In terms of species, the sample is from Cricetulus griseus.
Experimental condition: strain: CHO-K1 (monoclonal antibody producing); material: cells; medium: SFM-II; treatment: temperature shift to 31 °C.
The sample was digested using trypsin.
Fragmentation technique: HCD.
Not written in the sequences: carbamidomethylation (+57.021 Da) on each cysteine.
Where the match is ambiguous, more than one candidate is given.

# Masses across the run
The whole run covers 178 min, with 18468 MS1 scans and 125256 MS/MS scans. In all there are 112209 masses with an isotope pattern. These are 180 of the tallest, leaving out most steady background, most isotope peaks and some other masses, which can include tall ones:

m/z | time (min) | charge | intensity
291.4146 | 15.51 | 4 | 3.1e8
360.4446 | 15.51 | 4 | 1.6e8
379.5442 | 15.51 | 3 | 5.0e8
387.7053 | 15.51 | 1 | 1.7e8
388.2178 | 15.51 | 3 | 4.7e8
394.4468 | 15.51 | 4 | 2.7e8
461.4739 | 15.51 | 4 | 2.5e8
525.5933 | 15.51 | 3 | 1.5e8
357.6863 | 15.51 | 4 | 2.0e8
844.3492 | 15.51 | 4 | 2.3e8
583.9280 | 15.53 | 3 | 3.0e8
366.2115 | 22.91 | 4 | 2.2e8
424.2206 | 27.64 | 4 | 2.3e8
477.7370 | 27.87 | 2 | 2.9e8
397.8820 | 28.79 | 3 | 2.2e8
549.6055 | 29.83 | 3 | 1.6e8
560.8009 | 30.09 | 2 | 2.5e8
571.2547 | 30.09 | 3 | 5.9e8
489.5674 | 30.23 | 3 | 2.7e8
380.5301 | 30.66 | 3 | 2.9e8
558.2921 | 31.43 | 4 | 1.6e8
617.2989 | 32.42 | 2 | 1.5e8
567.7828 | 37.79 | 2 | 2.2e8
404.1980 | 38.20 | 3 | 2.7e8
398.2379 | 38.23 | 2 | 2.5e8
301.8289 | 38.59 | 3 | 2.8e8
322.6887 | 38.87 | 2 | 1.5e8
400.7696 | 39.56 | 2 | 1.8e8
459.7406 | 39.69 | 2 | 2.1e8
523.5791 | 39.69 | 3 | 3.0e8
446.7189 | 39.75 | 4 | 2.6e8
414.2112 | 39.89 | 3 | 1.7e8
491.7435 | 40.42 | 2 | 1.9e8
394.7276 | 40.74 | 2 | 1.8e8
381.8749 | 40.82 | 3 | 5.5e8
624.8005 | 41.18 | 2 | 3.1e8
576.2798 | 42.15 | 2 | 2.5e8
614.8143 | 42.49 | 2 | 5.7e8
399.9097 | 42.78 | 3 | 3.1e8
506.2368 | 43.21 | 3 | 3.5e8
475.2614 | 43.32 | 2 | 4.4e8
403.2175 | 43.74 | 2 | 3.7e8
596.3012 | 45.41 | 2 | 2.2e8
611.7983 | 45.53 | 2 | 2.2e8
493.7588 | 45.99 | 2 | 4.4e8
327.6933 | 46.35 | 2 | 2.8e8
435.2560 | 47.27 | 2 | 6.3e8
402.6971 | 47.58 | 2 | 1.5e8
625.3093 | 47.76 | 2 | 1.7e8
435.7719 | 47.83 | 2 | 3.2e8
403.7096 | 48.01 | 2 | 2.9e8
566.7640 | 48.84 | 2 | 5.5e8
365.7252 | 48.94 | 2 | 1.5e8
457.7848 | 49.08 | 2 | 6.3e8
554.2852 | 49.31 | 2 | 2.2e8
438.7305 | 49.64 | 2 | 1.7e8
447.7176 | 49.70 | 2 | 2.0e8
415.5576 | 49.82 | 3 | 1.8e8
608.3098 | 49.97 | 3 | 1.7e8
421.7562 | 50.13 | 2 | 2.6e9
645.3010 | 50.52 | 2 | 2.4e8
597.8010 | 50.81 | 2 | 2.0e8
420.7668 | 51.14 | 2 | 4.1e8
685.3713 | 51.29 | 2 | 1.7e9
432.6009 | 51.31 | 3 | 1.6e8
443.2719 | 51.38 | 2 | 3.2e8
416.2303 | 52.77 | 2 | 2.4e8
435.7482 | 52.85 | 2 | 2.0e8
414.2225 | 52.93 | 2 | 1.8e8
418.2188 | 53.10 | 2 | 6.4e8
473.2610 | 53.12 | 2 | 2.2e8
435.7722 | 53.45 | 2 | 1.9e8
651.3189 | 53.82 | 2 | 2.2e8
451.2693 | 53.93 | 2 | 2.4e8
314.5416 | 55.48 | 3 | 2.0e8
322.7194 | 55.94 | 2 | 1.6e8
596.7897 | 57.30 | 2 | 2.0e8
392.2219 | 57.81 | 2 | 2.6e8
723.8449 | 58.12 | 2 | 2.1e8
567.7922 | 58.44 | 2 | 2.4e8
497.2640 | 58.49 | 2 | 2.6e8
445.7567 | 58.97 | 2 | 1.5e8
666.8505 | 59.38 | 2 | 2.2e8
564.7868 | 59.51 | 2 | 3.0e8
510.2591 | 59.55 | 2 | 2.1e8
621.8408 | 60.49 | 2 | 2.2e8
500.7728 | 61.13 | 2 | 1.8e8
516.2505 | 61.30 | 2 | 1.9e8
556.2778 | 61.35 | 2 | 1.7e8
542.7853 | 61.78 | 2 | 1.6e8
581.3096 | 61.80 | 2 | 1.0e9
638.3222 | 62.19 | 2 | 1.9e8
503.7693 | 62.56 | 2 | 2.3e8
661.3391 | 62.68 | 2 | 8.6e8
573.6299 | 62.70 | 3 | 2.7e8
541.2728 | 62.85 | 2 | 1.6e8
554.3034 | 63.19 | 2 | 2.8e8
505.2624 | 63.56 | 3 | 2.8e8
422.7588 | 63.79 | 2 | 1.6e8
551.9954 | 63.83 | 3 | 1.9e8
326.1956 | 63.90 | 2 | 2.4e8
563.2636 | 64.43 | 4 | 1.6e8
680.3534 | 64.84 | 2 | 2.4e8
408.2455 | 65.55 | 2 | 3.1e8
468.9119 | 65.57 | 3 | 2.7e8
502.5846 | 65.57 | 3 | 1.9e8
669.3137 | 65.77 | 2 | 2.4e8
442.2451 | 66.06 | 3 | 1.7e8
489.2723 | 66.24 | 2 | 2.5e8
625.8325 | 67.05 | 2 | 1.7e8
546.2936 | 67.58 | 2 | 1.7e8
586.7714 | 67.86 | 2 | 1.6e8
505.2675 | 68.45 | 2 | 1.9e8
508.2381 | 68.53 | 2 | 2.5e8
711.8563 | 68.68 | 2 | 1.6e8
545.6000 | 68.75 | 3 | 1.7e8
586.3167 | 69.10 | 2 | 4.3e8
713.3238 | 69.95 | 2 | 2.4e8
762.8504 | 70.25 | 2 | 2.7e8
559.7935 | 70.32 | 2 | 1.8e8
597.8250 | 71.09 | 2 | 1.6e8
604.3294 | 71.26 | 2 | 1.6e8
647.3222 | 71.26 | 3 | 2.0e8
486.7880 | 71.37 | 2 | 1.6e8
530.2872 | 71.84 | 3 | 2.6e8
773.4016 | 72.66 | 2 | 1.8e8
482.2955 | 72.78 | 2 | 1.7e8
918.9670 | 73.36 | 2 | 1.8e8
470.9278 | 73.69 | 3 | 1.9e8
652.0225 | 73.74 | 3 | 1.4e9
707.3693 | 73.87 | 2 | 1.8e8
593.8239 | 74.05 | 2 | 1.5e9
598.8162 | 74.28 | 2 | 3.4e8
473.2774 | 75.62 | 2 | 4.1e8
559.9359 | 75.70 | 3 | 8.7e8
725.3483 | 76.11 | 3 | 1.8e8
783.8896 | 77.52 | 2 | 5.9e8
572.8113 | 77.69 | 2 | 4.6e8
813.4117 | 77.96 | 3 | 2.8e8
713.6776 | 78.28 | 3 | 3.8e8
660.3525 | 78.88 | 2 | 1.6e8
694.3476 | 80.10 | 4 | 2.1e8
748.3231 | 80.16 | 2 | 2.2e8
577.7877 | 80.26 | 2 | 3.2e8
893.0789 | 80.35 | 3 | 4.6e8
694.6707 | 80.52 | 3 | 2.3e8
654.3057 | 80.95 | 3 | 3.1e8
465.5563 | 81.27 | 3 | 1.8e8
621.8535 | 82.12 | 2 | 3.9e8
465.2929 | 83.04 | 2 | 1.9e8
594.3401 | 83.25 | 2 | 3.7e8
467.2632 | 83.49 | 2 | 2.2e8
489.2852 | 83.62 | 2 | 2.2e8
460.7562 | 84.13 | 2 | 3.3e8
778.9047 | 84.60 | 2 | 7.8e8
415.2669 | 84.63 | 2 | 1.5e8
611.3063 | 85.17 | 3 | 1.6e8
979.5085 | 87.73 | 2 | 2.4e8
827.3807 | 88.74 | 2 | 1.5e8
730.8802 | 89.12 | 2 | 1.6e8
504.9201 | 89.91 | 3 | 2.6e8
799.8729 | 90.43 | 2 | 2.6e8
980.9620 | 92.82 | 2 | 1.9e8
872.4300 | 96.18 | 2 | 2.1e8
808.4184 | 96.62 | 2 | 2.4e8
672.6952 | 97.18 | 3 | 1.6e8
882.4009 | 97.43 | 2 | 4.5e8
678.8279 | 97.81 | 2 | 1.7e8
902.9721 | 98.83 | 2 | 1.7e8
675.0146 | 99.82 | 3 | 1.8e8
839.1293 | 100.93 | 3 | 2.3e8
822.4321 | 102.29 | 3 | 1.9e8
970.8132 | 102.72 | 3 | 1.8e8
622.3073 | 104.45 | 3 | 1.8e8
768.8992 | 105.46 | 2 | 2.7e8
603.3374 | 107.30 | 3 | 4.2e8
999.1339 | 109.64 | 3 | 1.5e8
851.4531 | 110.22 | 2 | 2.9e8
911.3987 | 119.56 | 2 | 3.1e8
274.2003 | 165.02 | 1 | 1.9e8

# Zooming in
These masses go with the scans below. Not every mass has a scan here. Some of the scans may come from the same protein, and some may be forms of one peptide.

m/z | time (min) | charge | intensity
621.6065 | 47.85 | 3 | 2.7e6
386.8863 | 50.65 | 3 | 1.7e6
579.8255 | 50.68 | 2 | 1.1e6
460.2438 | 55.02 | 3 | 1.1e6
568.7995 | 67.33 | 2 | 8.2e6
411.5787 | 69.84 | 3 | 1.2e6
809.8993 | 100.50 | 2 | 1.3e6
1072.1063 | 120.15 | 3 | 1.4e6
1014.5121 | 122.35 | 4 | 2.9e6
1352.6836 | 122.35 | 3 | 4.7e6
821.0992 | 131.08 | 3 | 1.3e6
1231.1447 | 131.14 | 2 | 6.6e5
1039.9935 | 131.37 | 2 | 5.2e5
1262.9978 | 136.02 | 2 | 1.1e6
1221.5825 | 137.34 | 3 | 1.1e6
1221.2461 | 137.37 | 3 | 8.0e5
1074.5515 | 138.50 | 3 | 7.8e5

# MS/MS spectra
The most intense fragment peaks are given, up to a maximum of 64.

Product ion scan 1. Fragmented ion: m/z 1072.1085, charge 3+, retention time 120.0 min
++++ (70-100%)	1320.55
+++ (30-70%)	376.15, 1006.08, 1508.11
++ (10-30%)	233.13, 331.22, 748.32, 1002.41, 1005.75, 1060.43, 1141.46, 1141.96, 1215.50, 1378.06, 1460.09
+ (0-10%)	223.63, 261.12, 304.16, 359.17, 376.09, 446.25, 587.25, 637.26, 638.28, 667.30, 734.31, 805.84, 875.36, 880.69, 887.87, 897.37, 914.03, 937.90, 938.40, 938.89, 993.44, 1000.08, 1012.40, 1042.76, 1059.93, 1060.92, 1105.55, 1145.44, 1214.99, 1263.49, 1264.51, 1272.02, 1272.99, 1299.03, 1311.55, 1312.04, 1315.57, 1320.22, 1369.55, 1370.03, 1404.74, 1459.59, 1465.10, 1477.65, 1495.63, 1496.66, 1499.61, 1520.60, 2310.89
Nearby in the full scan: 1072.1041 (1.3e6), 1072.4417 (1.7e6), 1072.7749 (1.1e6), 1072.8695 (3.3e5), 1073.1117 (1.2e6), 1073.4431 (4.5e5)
Top candidate: AQPYDPNFYDETYDYGGFTMMFDDRR
Match probability: 99%
Protein: Heterogeneous nuclear ribonucleoprotein K (Hnrnpk, A0A8C2MJP9)
What each peak is: 223.63 y3^2, 233.13 PY-CO internal, 261.12 PY internal, 331.22 y2, 359.17 PNF internal, 376.15 PYD internal, 446.25 y3, 637.26 PNFYD internal, 638.28 y10^2, 734.31 PYDPNF internal, 748.32 y12^2, 805.84 y13^2, 937.90 y15^2, 938.40 y15^2 M+1, 1002.41 y16^2, 1005.75 y24^3, 1006.08 y24^3 M+1, 1059.93 y17^2, 1060.43 y17^2 M+1, 1141.46 y18^2, 1141.96 y18^2 M+1, 1214.99 y19^2, 1215.50 y19^2 M+1, 1263.49 y20-NH3^2, 1272.02 y20^2, 1311.55 y21-H2O^2, 1312.04 y21-NH3^2, 1315.57 y11-NH3, 1320.55 y21^2, 1369.55 y22-NH3^2, 1378.06 y22^2, 1459.59 y23^2, 1460.09 y23^2 M+1, 1477.65 y12-H2O, 1495.63 y12, 1499.61 y24-NH3^2, 1508.11 y24^2, 1520.60 b25^2

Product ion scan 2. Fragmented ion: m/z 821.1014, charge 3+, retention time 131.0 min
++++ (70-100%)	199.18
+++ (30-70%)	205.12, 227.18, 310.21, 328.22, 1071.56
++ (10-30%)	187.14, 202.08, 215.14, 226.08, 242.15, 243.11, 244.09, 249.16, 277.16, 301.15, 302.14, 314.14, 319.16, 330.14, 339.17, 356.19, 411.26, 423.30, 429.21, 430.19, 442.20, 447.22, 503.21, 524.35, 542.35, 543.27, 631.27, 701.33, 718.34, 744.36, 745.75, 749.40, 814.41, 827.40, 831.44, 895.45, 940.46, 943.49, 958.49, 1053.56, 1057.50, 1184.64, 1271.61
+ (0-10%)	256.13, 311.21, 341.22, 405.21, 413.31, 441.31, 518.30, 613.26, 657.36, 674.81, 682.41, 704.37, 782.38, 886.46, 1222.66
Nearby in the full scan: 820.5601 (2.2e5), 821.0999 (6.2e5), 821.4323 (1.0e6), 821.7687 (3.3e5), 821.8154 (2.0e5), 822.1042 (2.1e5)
Top candidate: IITITGTQDQIQNAQYLLQNSV
Match probability: 90%
Protein: Heterogeneous nuclear ribonucleoprotein K (Hnrnpk, A0A8C2MJP9)
What each peak is: 187.14 IT-CO internal, 199.18 a2, 202.08 NS internal, 205.12 y2, 215.14 IT internal, 227.18 b2, 242.15 QI internal, 243.11 QN internal, 244.09 QD internal, 249.16 YL-CO internal, 277.16 YL internal, 301.15 y3-H2O, 302.14 y3-NH3, 310.21 b3-H2O, 314.14 QNA internal, 319.16 y3, 328.22 b3, 330.14 QNS internal, 356.19 IQN internal, 405.21 QYL internal, 413.31 a4, 423.30 b4-H2O, 429.21 y4-H2O, 430.19 y4-NH3, 441.31 b4, 442.20 QNAQ internal, 447.22 y4, 518.30 QYLL internal, 524.35 b5-H2O, 542.35 b5, 543.27 y5-NH3, 682.41 b7-H2O, 943.49 b9, 1053.56 b10-H2O, 1071.56 b10, 1184.64 b11

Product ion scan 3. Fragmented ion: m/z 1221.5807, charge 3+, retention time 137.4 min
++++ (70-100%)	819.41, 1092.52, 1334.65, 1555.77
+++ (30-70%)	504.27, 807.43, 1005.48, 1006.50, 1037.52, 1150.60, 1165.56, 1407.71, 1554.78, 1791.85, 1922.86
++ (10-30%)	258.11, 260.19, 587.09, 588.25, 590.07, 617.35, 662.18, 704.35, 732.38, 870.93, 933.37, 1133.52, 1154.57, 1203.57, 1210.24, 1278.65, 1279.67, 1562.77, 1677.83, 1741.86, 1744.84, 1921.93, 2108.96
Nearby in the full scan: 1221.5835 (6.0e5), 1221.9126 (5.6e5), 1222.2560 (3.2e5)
Top candidate: IENISHLTELQEFWMNDN(deam)LLESWSDLDELK
Match probability: 65%
Not ruled out: IENISHLTELQEFWMN(deam)DNLLESWSDLDELK - 30%
Same sequence; the site is what is uncertain.
Protein: Protein phosphatase 1 regulatory subunit 7 (Ppp1r7, A0A8C2LDW2)
What each peak is (top candidate): 258.11 QE internal, 260.19 y2, 504.27 y4, 617.35 y5, 704.35 b12^2, 732.38 y6, 807.43 b7, 819.41 y7, 870.93 b14^2, 1005.48 y8, 1037.52 b9, 1092.52 y9, 1150.60 b10, 1334.65 y11, 1407.71 b12, 1554.78 b13, 1562.77 y13, 1791.85 y15, 1922.86 y16, 2108.96 y17

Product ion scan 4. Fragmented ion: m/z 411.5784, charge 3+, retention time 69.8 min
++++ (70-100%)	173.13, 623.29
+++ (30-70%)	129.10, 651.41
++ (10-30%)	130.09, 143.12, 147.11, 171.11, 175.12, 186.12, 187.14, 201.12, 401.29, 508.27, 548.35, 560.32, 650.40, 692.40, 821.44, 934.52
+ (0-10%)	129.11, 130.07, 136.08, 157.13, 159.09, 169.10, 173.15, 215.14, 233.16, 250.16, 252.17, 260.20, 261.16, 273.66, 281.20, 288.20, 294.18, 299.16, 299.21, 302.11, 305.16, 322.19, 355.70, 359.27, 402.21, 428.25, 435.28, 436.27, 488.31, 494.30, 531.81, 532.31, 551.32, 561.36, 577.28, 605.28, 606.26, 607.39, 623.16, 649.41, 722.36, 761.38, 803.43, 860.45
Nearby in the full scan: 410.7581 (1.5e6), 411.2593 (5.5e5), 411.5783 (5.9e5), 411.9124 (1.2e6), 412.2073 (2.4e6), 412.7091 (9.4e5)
Top candidate: IGKIEGFEVLK
Match probability: 99%
Protein: Protein phosphatase 1 regulatory subunit 7 (Ppp1r7, A0A8C2LDW2)
What each peak is: 129.10 y1-H2O, 130.09 y1-NH3, 143.12 a2, 147.11 y1, 171.11 b2, 260.20 y2, 281.20 b3-H2O, 299.21 b3, 359.27 y3, 428.25 GKIE internal, 488.31 y4, 531.81 y9^2, 551.32 y10-H2O^2, 560.32 y10^2, 692.40 y6, 803.43 y7-H2O, 821.44 y7, 934.52 y8

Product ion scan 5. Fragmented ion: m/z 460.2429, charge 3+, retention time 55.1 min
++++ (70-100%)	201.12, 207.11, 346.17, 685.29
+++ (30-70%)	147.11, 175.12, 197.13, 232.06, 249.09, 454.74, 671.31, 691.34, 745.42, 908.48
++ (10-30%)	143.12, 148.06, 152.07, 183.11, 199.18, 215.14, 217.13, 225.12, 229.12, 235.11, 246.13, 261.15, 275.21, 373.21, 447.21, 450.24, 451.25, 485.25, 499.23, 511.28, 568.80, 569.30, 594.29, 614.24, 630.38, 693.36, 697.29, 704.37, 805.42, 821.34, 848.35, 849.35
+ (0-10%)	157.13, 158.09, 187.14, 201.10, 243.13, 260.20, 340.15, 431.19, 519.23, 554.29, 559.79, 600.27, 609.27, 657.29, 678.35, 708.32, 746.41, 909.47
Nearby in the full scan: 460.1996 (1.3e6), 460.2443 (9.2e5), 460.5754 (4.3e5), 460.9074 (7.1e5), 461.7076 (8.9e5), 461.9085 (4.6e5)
Top candidate: ELDLYDNQIKK
Match probability: 99%
Protein: Protein phosphatase 1 regulatory subunit 7 (Ppp1r7, A0A8C2LDW2)
What each peak is: 147.11 y1, 215.14 a2, 225.12 b2-H2O, 243.13 b2, 275.21 y2, 340.15 b3-H2O, 373.21 y6^2, 454.74 y7^2, 511.28 y8^2, 559.79 y9-H2O^2, 568.80 y9^2, 630.38 y5, 745.42 y6, 908.48 y7

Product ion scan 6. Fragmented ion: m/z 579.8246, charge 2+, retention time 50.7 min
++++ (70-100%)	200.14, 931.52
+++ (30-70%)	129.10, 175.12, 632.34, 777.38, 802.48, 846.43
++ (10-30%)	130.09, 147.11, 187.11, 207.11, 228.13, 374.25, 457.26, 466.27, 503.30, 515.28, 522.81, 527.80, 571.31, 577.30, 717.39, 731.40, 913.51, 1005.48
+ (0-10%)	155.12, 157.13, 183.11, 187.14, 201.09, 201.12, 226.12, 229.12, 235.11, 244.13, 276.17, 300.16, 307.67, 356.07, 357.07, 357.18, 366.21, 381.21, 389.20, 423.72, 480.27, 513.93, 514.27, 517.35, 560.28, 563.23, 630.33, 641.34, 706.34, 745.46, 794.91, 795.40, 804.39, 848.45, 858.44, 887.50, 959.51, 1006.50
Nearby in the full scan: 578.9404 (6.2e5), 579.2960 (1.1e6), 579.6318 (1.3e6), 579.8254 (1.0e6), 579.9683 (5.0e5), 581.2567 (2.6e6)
Top candidate: NIEGIDKLTR
Match probability: 99%
Protein: Protein phosphatase 1 regulatory subunit 7 (Ppp1r7, A0A8C2LDW2)
What each peak is: 175.12 y1, 200.14 a2, 228.13 b2, 276.17 y2, 300.16 IEG internal, 357.18 b3, 457.26 y8-H2O^2, 466.27 y8^2, 517.35 y4, 522.81 y9^2, 571.31 precursor-NH3^2, 745.46 y6, 802.48 y7, 913.51 y8-H2O, 931.52 y8
Apparently also in the isolation window: FSDKVEAIDVEEAKR (3+), giving 235.11 b2, 374.25 y3, 632.34 y5, 706.34 b6, 731.40 y6, 777.38 b7, 846.43 y7, 959.51 y8, 1005.48 b9

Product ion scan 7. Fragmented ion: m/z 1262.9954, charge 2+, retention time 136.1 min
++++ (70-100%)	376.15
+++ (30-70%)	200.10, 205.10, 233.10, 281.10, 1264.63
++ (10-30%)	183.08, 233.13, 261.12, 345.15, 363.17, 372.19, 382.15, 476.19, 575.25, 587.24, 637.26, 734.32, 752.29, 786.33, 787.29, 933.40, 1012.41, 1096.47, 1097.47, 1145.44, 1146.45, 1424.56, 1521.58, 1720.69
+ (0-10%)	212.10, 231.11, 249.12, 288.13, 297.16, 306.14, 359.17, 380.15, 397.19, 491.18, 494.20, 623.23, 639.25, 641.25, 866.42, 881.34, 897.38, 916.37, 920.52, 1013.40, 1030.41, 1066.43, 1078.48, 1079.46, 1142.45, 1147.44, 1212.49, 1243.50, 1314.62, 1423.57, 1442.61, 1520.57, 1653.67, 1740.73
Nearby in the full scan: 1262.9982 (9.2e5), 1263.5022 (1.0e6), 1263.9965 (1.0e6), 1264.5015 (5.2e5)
Top candidate: AQPYDPNFYDETYDYGGFTMM
Match probability: 90%
Protein: Heterogeneous nuclear ribonucleoprotein K (Hnrnpk, A0A8C2MJP9)
What each peak is: 183.08 b2-NH3, 200.10 b2, 281.10 y2, 288.13 GFT-H2O internal, 297.16 b3, 306.14 GFT internal, 359.17 PNF internal, 363.17 GGFT internal, 376.15 PYD internal, 380.15 TYD internal, 382.15 y3, 575.25 b5, 587.24 PYDPN internal, 637.26 PNFYD internal, 734.32 PYDPNF internal, 1079.46 b9-NH3, 1096.47 b9, 1097.47 b9 M+1, 1423.57 b12-H2O, 1424.56 b12-NH3

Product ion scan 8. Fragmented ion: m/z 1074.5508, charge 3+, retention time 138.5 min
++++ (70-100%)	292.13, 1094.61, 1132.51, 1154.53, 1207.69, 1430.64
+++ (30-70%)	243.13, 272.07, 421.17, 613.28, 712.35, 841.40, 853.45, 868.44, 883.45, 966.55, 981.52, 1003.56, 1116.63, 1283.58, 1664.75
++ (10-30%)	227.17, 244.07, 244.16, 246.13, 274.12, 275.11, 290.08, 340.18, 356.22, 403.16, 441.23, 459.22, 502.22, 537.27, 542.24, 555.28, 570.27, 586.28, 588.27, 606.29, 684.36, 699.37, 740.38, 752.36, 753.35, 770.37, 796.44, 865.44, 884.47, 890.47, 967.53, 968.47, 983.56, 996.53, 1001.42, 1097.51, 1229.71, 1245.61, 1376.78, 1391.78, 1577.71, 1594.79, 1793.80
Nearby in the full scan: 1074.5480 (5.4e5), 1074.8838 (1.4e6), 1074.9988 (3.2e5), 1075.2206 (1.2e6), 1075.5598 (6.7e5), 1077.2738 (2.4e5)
Top candidate: IIPTLEEGLQLPSPTATSQLPLESDAVECL
Match probability: 90%
Protein: Heterogeneous nuclear ribonucleoprotein K (Hnrnpk, A0A8C2MJP9)
What each peak is: 227.17 b2, 274.12 y2-H2O, 292.13 y2, 340.18 PLE internal, 403.16 y3-H2O, 421.17 y3, 441.23 PTLE internal, 542.24 PLESD internal, 555.28 PSPTAT internal, 570.27 PTLEE internal, 586.28 PTATSQ internal, 613.28 PLESDA internal, 796.44 b7, 853.45 b8, 966.55 b9, 1094.61 b10, 1132.51 y10, 1207.69 b11, 1245.61 y11, 1391.78 b13

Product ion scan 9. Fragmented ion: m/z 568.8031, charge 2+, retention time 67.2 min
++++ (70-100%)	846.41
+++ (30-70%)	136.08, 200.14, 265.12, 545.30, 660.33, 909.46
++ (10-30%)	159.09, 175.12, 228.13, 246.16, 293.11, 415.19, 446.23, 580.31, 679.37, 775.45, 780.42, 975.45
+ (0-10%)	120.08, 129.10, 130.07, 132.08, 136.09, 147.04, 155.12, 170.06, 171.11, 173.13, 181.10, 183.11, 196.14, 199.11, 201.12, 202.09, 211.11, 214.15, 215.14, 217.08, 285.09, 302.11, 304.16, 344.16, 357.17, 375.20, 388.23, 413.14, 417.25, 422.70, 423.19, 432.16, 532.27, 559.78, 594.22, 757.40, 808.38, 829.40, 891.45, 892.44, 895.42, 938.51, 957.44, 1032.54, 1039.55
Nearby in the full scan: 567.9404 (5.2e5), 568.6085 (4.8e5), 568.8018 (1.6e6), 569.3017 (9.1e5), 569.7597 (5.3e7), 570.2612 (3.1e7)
Top candidate: NLETVYLER
Match probability: 90%
Protein: Protein phosphatase 1 regulatory subunit 7 (Ppp1r7, A0A8C2LDW2)
What each peak is: 136.08 Imm-Y, 175.12 y1, 200.14 a2, 211.11 b2-NH3, 228.13 b2, 304.16 y2, 357.17 b3, 417.25 y3, 446.23 y7-H2O^2, 580.31 y4, 679.37 y5, 780.42 y6, 891.45 y7-H2O, 892.44 y7-NH3, 909.46 y7
Apparently also in the isolation window: YEWDVAEAR (2+), giving 246.16 y2, 293.11 b2, 375.20 y3, 545.30 y5, 594.22 b4, 660.33 y6, 846.41 y7, 975.45 y8

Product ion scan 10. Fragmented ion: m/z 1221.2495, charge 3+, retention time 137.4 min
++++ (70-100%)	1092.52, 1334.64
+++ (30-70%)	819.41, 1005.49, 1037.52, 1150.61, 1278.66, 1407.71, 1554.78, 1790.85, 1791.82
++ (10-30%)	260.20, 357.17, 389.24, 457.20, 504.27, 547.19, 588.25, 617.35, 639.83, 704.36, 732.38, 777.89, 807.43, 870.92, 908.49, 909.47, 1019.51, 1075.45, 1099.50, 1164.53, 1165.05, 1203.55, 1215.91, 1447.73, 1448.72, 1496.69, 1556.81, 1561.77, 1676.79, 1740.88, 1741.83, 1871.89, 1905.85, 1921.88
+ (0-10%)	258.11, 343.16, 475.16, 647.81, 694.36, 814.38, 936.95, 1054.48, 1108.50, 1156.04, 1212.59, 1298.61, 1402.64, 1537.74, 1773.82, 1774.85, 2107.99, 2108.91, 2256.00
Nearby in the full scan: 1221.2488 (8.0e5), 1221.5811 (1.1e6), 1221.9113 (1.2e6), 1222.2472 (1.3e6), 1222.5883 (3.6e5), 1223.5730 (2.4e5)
Top candidate: IENISHLTELQEFWMNDNLLESWSDLDELK
Match probability: 99%
Protein: Protein phosphatase 1 regulatory subunit 7 (Ppp1r7, A0A8C2LDW2)
What each peak is: 258.11 QE internal, 260.20 y2, 357.17 b3, 389.24 y3, 457.20 NDNL internal, 475.16 MNDN internal, 504.27 y4, 547.19 WMND internal, 617.35 y5, 639.83 b11^2, 694.36 b6, 704.36 b12^2, 732.38 y6, 777.89 b13^2, 807.43 b7, 819.41 y7, 870.92 b14^2, 908.49 b8, 1005.49 y8, 1019.51 b9-H2O, 1037.52 b9, 1054.48 y17^2, 1092.52 y9, 1099.50 b18-NH3^2, 1150.61 b10, 1156.04 b19-NH3^2, 1164.53 b19^2, 1203.55 y10-H2O, 1212.59 b20-NH3^2, 1278.66 b11, 1334.64 y11, 1407.71 b12, 1447.73 y12, 1448.72 y12 M+1, 1537.74 b13-NH3, 1554.78 b13, 1561.77 y13, 1676.79 y14, 1740.88 b14, 1773.82 y15-NH3, 1774.85 y29^2, 1790.85 y15, 1871.89 b15, 1921.88 y16, 2107.99 y17

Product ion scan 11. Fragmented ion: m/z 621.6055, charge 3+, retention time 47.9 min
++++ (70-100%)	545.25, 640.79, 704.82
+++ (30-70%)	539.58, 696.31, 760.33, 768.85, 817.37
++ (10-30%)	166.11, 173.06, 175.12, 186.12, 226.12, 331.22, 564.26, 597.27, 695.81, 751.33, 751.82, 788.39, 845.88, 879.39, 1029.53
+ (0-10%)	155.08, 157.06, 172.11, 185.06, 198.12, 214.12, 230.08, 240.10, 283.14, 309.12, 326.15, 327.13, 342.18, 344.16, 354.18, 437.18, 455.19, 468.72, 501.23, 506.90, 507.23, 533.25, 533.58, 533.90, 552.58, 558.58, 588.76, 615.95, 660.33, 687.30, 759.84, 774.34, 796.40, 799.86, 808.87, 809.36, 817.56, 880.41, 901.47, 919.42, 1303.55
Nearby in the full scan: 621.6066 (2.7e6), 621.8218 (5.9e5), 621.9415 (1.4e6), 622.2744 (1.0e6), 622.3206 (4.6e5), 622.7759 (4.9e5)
Top candidate: DGGPQQSQEMMEVDRR
Match probability: 99%
Protein: Protein phosphatase 1 regulatory subunit 7 (Ppp1r7, A0A8C2LDW2)
What each peak is: 155.08 GP internal, 166.11 y2^2, 173.06 b2, 175.12 y1, 198.12 PQ-CO internal, 226.12 PQ internal, 230.08 b3, 283.14 GPQ internal, 309.12 b4-H2O, 326.15 QQS-H2O internal, 327.13 b4, 331.22 y2, 344.16 QQS internal, 354.18 PQQ internal, 437.18 b5-H2O, 468.72 y7^2, 545.25 y13^3, 564.26 y14^3, 588.76 y9-NH3^2, 597.27 y9^2, 640.79 y10^2, 695.81 y11-H2O^2, 696.31 y11-NH3^2, 704.82 y11^2, 759.84 y12-H2O^2, 760.33 y12-NH3^2, 768.85 y12^2, 817.37 y13^2, 845.88 y14^2

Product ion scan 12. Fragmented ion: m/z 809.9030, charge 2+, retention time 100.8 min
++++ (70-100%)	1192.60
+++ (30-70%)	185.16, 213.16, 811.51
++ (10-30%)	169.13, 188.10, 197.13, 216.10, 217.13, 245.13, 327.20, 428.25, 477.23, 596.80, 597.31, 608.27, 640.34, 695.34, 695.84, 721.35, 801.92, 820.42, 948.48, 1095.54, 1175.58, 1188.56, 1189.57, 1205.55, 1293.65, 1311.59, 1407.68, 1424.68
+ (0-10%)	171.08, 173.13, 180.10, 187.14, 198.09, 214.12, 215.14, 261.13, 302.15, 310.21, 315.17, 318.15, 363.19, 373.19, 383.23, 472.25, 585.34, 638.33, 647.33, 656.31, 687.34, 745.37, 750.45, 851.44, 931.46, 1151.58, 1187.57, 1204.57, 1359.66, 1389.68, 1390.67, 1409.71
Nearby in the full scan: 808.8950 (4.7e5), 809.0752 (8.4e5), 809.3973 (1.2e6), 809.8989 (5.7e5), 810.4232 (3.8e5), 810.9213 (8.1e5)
Top candidate: IVNTP(ox)FQ(-nh3)VLMNSEK
Match probability: 35%
Protein: Transmembrane 9 superfamily member (Tm9sf4, A0A9J7G615), if the peptide is right
What each peak is: 185.16 a2, 213.16 b2, 315.17 VNT internal, 327.20 b3, 363.19 y3, 428.25 b4, 477.23 y4, 608.27 y5, 721.35 y6, 820.42 y7, 931.46 y8

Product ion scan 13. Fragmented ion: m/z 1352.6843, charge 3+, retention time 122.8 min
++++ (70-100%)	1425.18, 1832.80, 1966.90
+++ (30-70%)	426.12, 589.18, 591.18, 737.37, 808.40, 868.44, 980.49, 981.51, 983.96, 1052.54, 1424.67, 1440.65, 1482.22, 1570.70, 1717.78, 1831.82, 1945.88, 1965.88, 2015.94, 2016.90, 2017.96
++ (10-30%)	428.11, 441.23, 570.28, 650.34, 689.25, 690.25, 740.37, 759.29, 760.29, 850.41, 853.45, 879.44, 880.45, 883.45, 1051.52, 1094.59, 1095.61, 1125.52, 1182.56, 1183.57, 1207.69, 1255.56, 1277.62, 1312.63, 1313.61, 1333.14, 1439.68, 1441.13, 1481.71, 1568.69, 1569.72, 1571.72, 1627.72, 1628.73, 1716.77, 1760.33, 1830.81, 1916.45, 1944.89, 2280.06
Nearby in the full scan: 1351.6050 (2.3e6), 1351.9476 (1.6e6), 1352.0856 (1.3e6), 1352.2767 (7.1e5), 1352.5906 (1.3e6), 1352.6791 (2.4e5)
Top candidate: IIPTLEEGLQLPSPTATSQLPLESDAVECLN(deam)YQHYK
Match probability: 20%
Not ruled out: IIPTLEEGLQLPSPTATSQLPLESDAVECLNYQ(deam)HYK - 10%
Same sequence; the site is what is uncertain.
Protein: Heterogeneous nuclear ribonucleoprotein K (Hnrnpk, A0A8C2MJP9), if the peptide is right
What each peak is (top candidate): 983.96 y16^2, 1094.59 b10, 1207.69 b11, 1255.56 y9, 1333.14 y23^2, 1425.18 y25^2, 1481.71 y26^2, 1482.22 y26^2 M+1, 1627.72 y13, 1628.73 y13 M+1, 1966.90 y16

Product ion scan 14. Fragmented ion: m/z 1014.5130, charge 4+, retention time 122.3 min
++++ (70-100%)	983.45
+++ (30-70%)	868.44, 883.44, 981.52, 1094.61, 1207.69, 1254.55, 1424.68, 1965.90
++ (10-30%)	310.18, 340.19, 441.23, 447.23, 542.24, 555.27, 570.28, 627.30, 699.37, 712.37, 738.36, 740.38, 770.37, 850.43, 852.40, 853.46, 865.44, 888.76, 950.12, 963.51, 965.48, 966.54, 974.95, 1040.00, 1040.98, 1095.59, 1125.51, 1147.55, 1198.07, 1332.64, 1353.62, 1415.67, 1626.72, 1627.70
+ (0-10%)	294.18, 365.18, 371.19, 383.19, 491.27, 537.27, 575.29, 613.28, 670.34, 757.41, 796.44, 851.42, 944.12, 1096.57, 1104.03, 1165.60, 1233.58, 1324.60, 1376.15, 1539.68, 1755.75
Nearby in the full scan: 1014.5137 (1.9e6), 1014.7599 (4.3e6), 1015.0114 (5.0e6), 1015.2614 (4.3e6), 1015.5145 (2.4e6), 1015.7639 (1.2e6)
Compared with scan 8, this peptide measures about 833.39 Da heavier. Shared peaks include that scan's b7, b8, b9, b10 and b11. Shifted by that mass: scan 8's y2 to 1125.51 (y8 here), y3 to 1254.55 (y9 here), y10 to 1965.90 (y16 here).
Top candidate: IIPTLEEGLQLPSPTATSQLPLESDAVECLNYQHYK
Match probability: 99%
Protein: Heterogeneous nuclear ribonucleoprotein K (Hnrnpk, A0A8C2MJP9)
What each peak is: 310.18 y2, 340.19 PLE internal, 371.19 PTAT internal, 383.19 PSPT internal, 441.23 PTLE internal, 447.23 y3, 570.28 PTLEE internal, 575.29 y4, 613.28 PLESDA internal, 627.30 PTLEEG internal, 738.36 y5, 796.44 b7, 852.40 y6, 853.46 b8, 888.76 y23^3, 950.12 y25^3, 965.48 y7, 966.54 b9, 974.95 y16-NH3^2, 983.45 y16^2, 1040.00 y17^2, 1094.61 b10, 1104.03 y18^2, 1125.51 y8, 1147.55 y19^2, 1198.07 y20^2, 1207.69 b11, 1233.58 y21^2, 1254.55 y9, 1332.64 y23^2, 1353.62 y10, 1376.15 y24^2, 1415.67 y25-H2O^2, 1424.68 y11, 1539.68 y12, 1626.72 y13, 1755.75 y14, 1965.90 y16

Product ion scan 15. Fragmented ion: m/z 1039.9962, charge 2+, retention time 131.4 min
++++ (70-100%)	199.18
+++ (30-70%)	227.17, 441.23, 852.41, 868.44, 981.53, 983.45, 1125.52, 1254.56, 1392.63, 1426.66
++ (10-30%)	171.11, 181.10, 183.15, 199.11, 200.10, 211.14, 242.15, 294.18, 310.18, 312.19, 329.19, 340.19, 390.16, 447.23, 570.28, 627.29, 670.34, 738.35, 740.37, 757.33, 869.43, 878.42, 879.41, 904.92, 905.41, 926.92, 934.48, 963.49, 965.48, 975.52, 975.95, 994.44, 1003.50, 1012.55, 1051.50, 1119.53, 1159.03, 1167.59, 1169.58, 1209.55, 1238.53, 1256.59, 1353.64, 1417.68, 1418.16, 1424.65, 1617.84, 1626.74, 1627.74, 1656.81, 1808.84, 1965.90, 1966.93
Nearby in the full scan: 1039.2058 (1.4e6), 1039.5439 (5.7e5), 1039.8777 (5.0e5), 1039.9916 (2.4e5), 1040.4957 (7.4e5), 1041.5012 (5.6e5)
Relative to scan 14, this peptide measures about 1976.05 Da lighter. Recurring here: that scan's y7, y8, y9, y10, y11, y13, y16 and y16^2.
Top candidate: LPLESDAVECLNYQHYK
Match probability: 99%
Protein: Heterogeneous nuclear ribonucleoprotein K (Hnrnpk, A0A8C2MJP9)
What each peak is: 183.15 a2, 211.14 b2, 310.18 y2, 340.19 PLE internal, 447.23 y3, 738.35 y5, 852.41 y6, 965.48 y7, 983.45 y16^2, 1125.52 y8, 1254.56 y9, 1353.64 y10, 1424.65 y11, 1626.74 y13, 1627.74 y13 M+1, 1965.90 y16

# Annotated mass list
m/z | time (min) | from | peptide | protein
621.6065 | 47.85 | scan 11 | DGGPQQSQEMMEVDRR | Ppp1r7
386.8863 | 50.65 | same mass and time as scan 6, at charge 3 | NIEGIDKLTR | Ppp1r7
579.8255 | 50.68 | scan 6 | NIEGIDKLTR | Ppp1r7
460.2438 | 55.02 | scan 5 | ELDLYDNQIKK | Ppp1r7
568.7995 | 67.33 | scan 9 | NLETVYLER | Ppp1r7
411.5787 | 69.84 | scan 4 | IGKIEGFEVLK | Ppp1r7
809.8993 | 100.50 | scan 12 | IVNTP(ox)FQ(-nh3)VLMNSEK (only a guess) | Tm9sf4, if the peptide is right
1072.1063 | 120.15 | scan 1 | AQPYDPNFYDETYDYGGFTMMFDDRR | Hnrnpk
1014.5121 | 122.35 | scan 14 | IIPTLEEGLQLPSPTATSQLPLESDAVECLNYQHYK | Hnrnpk
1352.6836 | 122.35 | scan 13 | IIPTLEEGLQLPSPTATSQLPLESDAVECLN(deam)YQHYK (only a guess) | Hnrnpk, if the peptide is right
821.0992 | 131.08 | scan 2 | IITITGTQDQIQNAQYLLQNSV | Hnrnpk
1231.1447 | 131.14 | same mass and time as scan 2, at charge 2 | IITITGTQDQIQNAQYLLQNSV | Hnrnpk
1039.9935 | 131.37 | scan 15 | LPLESDAVECLNYQHYK | Hnrnpk
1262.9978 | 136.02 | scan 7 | AQPYDPNFYDETYDYGGFTMM | Hnrnpk
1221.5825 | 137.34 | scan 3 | IENISHLTELQEFWMNDN(deam)LLESWSDLDELK (site uncertain) | Ppp1r7
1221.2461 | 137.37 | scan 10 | IENISHLTELQEFWMNDNLLESWSDLDELK | Ppp1r7
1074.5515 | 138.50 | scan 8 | IIPTLEEGLQLPSPTATSQLPLESDAVECL | Hnrnpk

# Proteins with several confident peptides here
- Scans 1, 2, 7, 8, 14 and 15: 6 peptides of Heterogeneous nuclear ribonucleoprotein K (Hnrnpk, A0A8C2MJP9). These scans cover residues 104-139, 222-247 and 455-476 of its 484 residues. Scan 13 may belong here too.
- Scans 3, 4, 5, 6, 9, 10 and 11: 6 peptides of Protein phosphatase 1 regulatory subunit 7 (Ppp1r7, A0A8C2LDW2). These scans cover residues 6-21, 89-99, 125-135, 157-166, 290-319 and 323-331 of its 361 residues.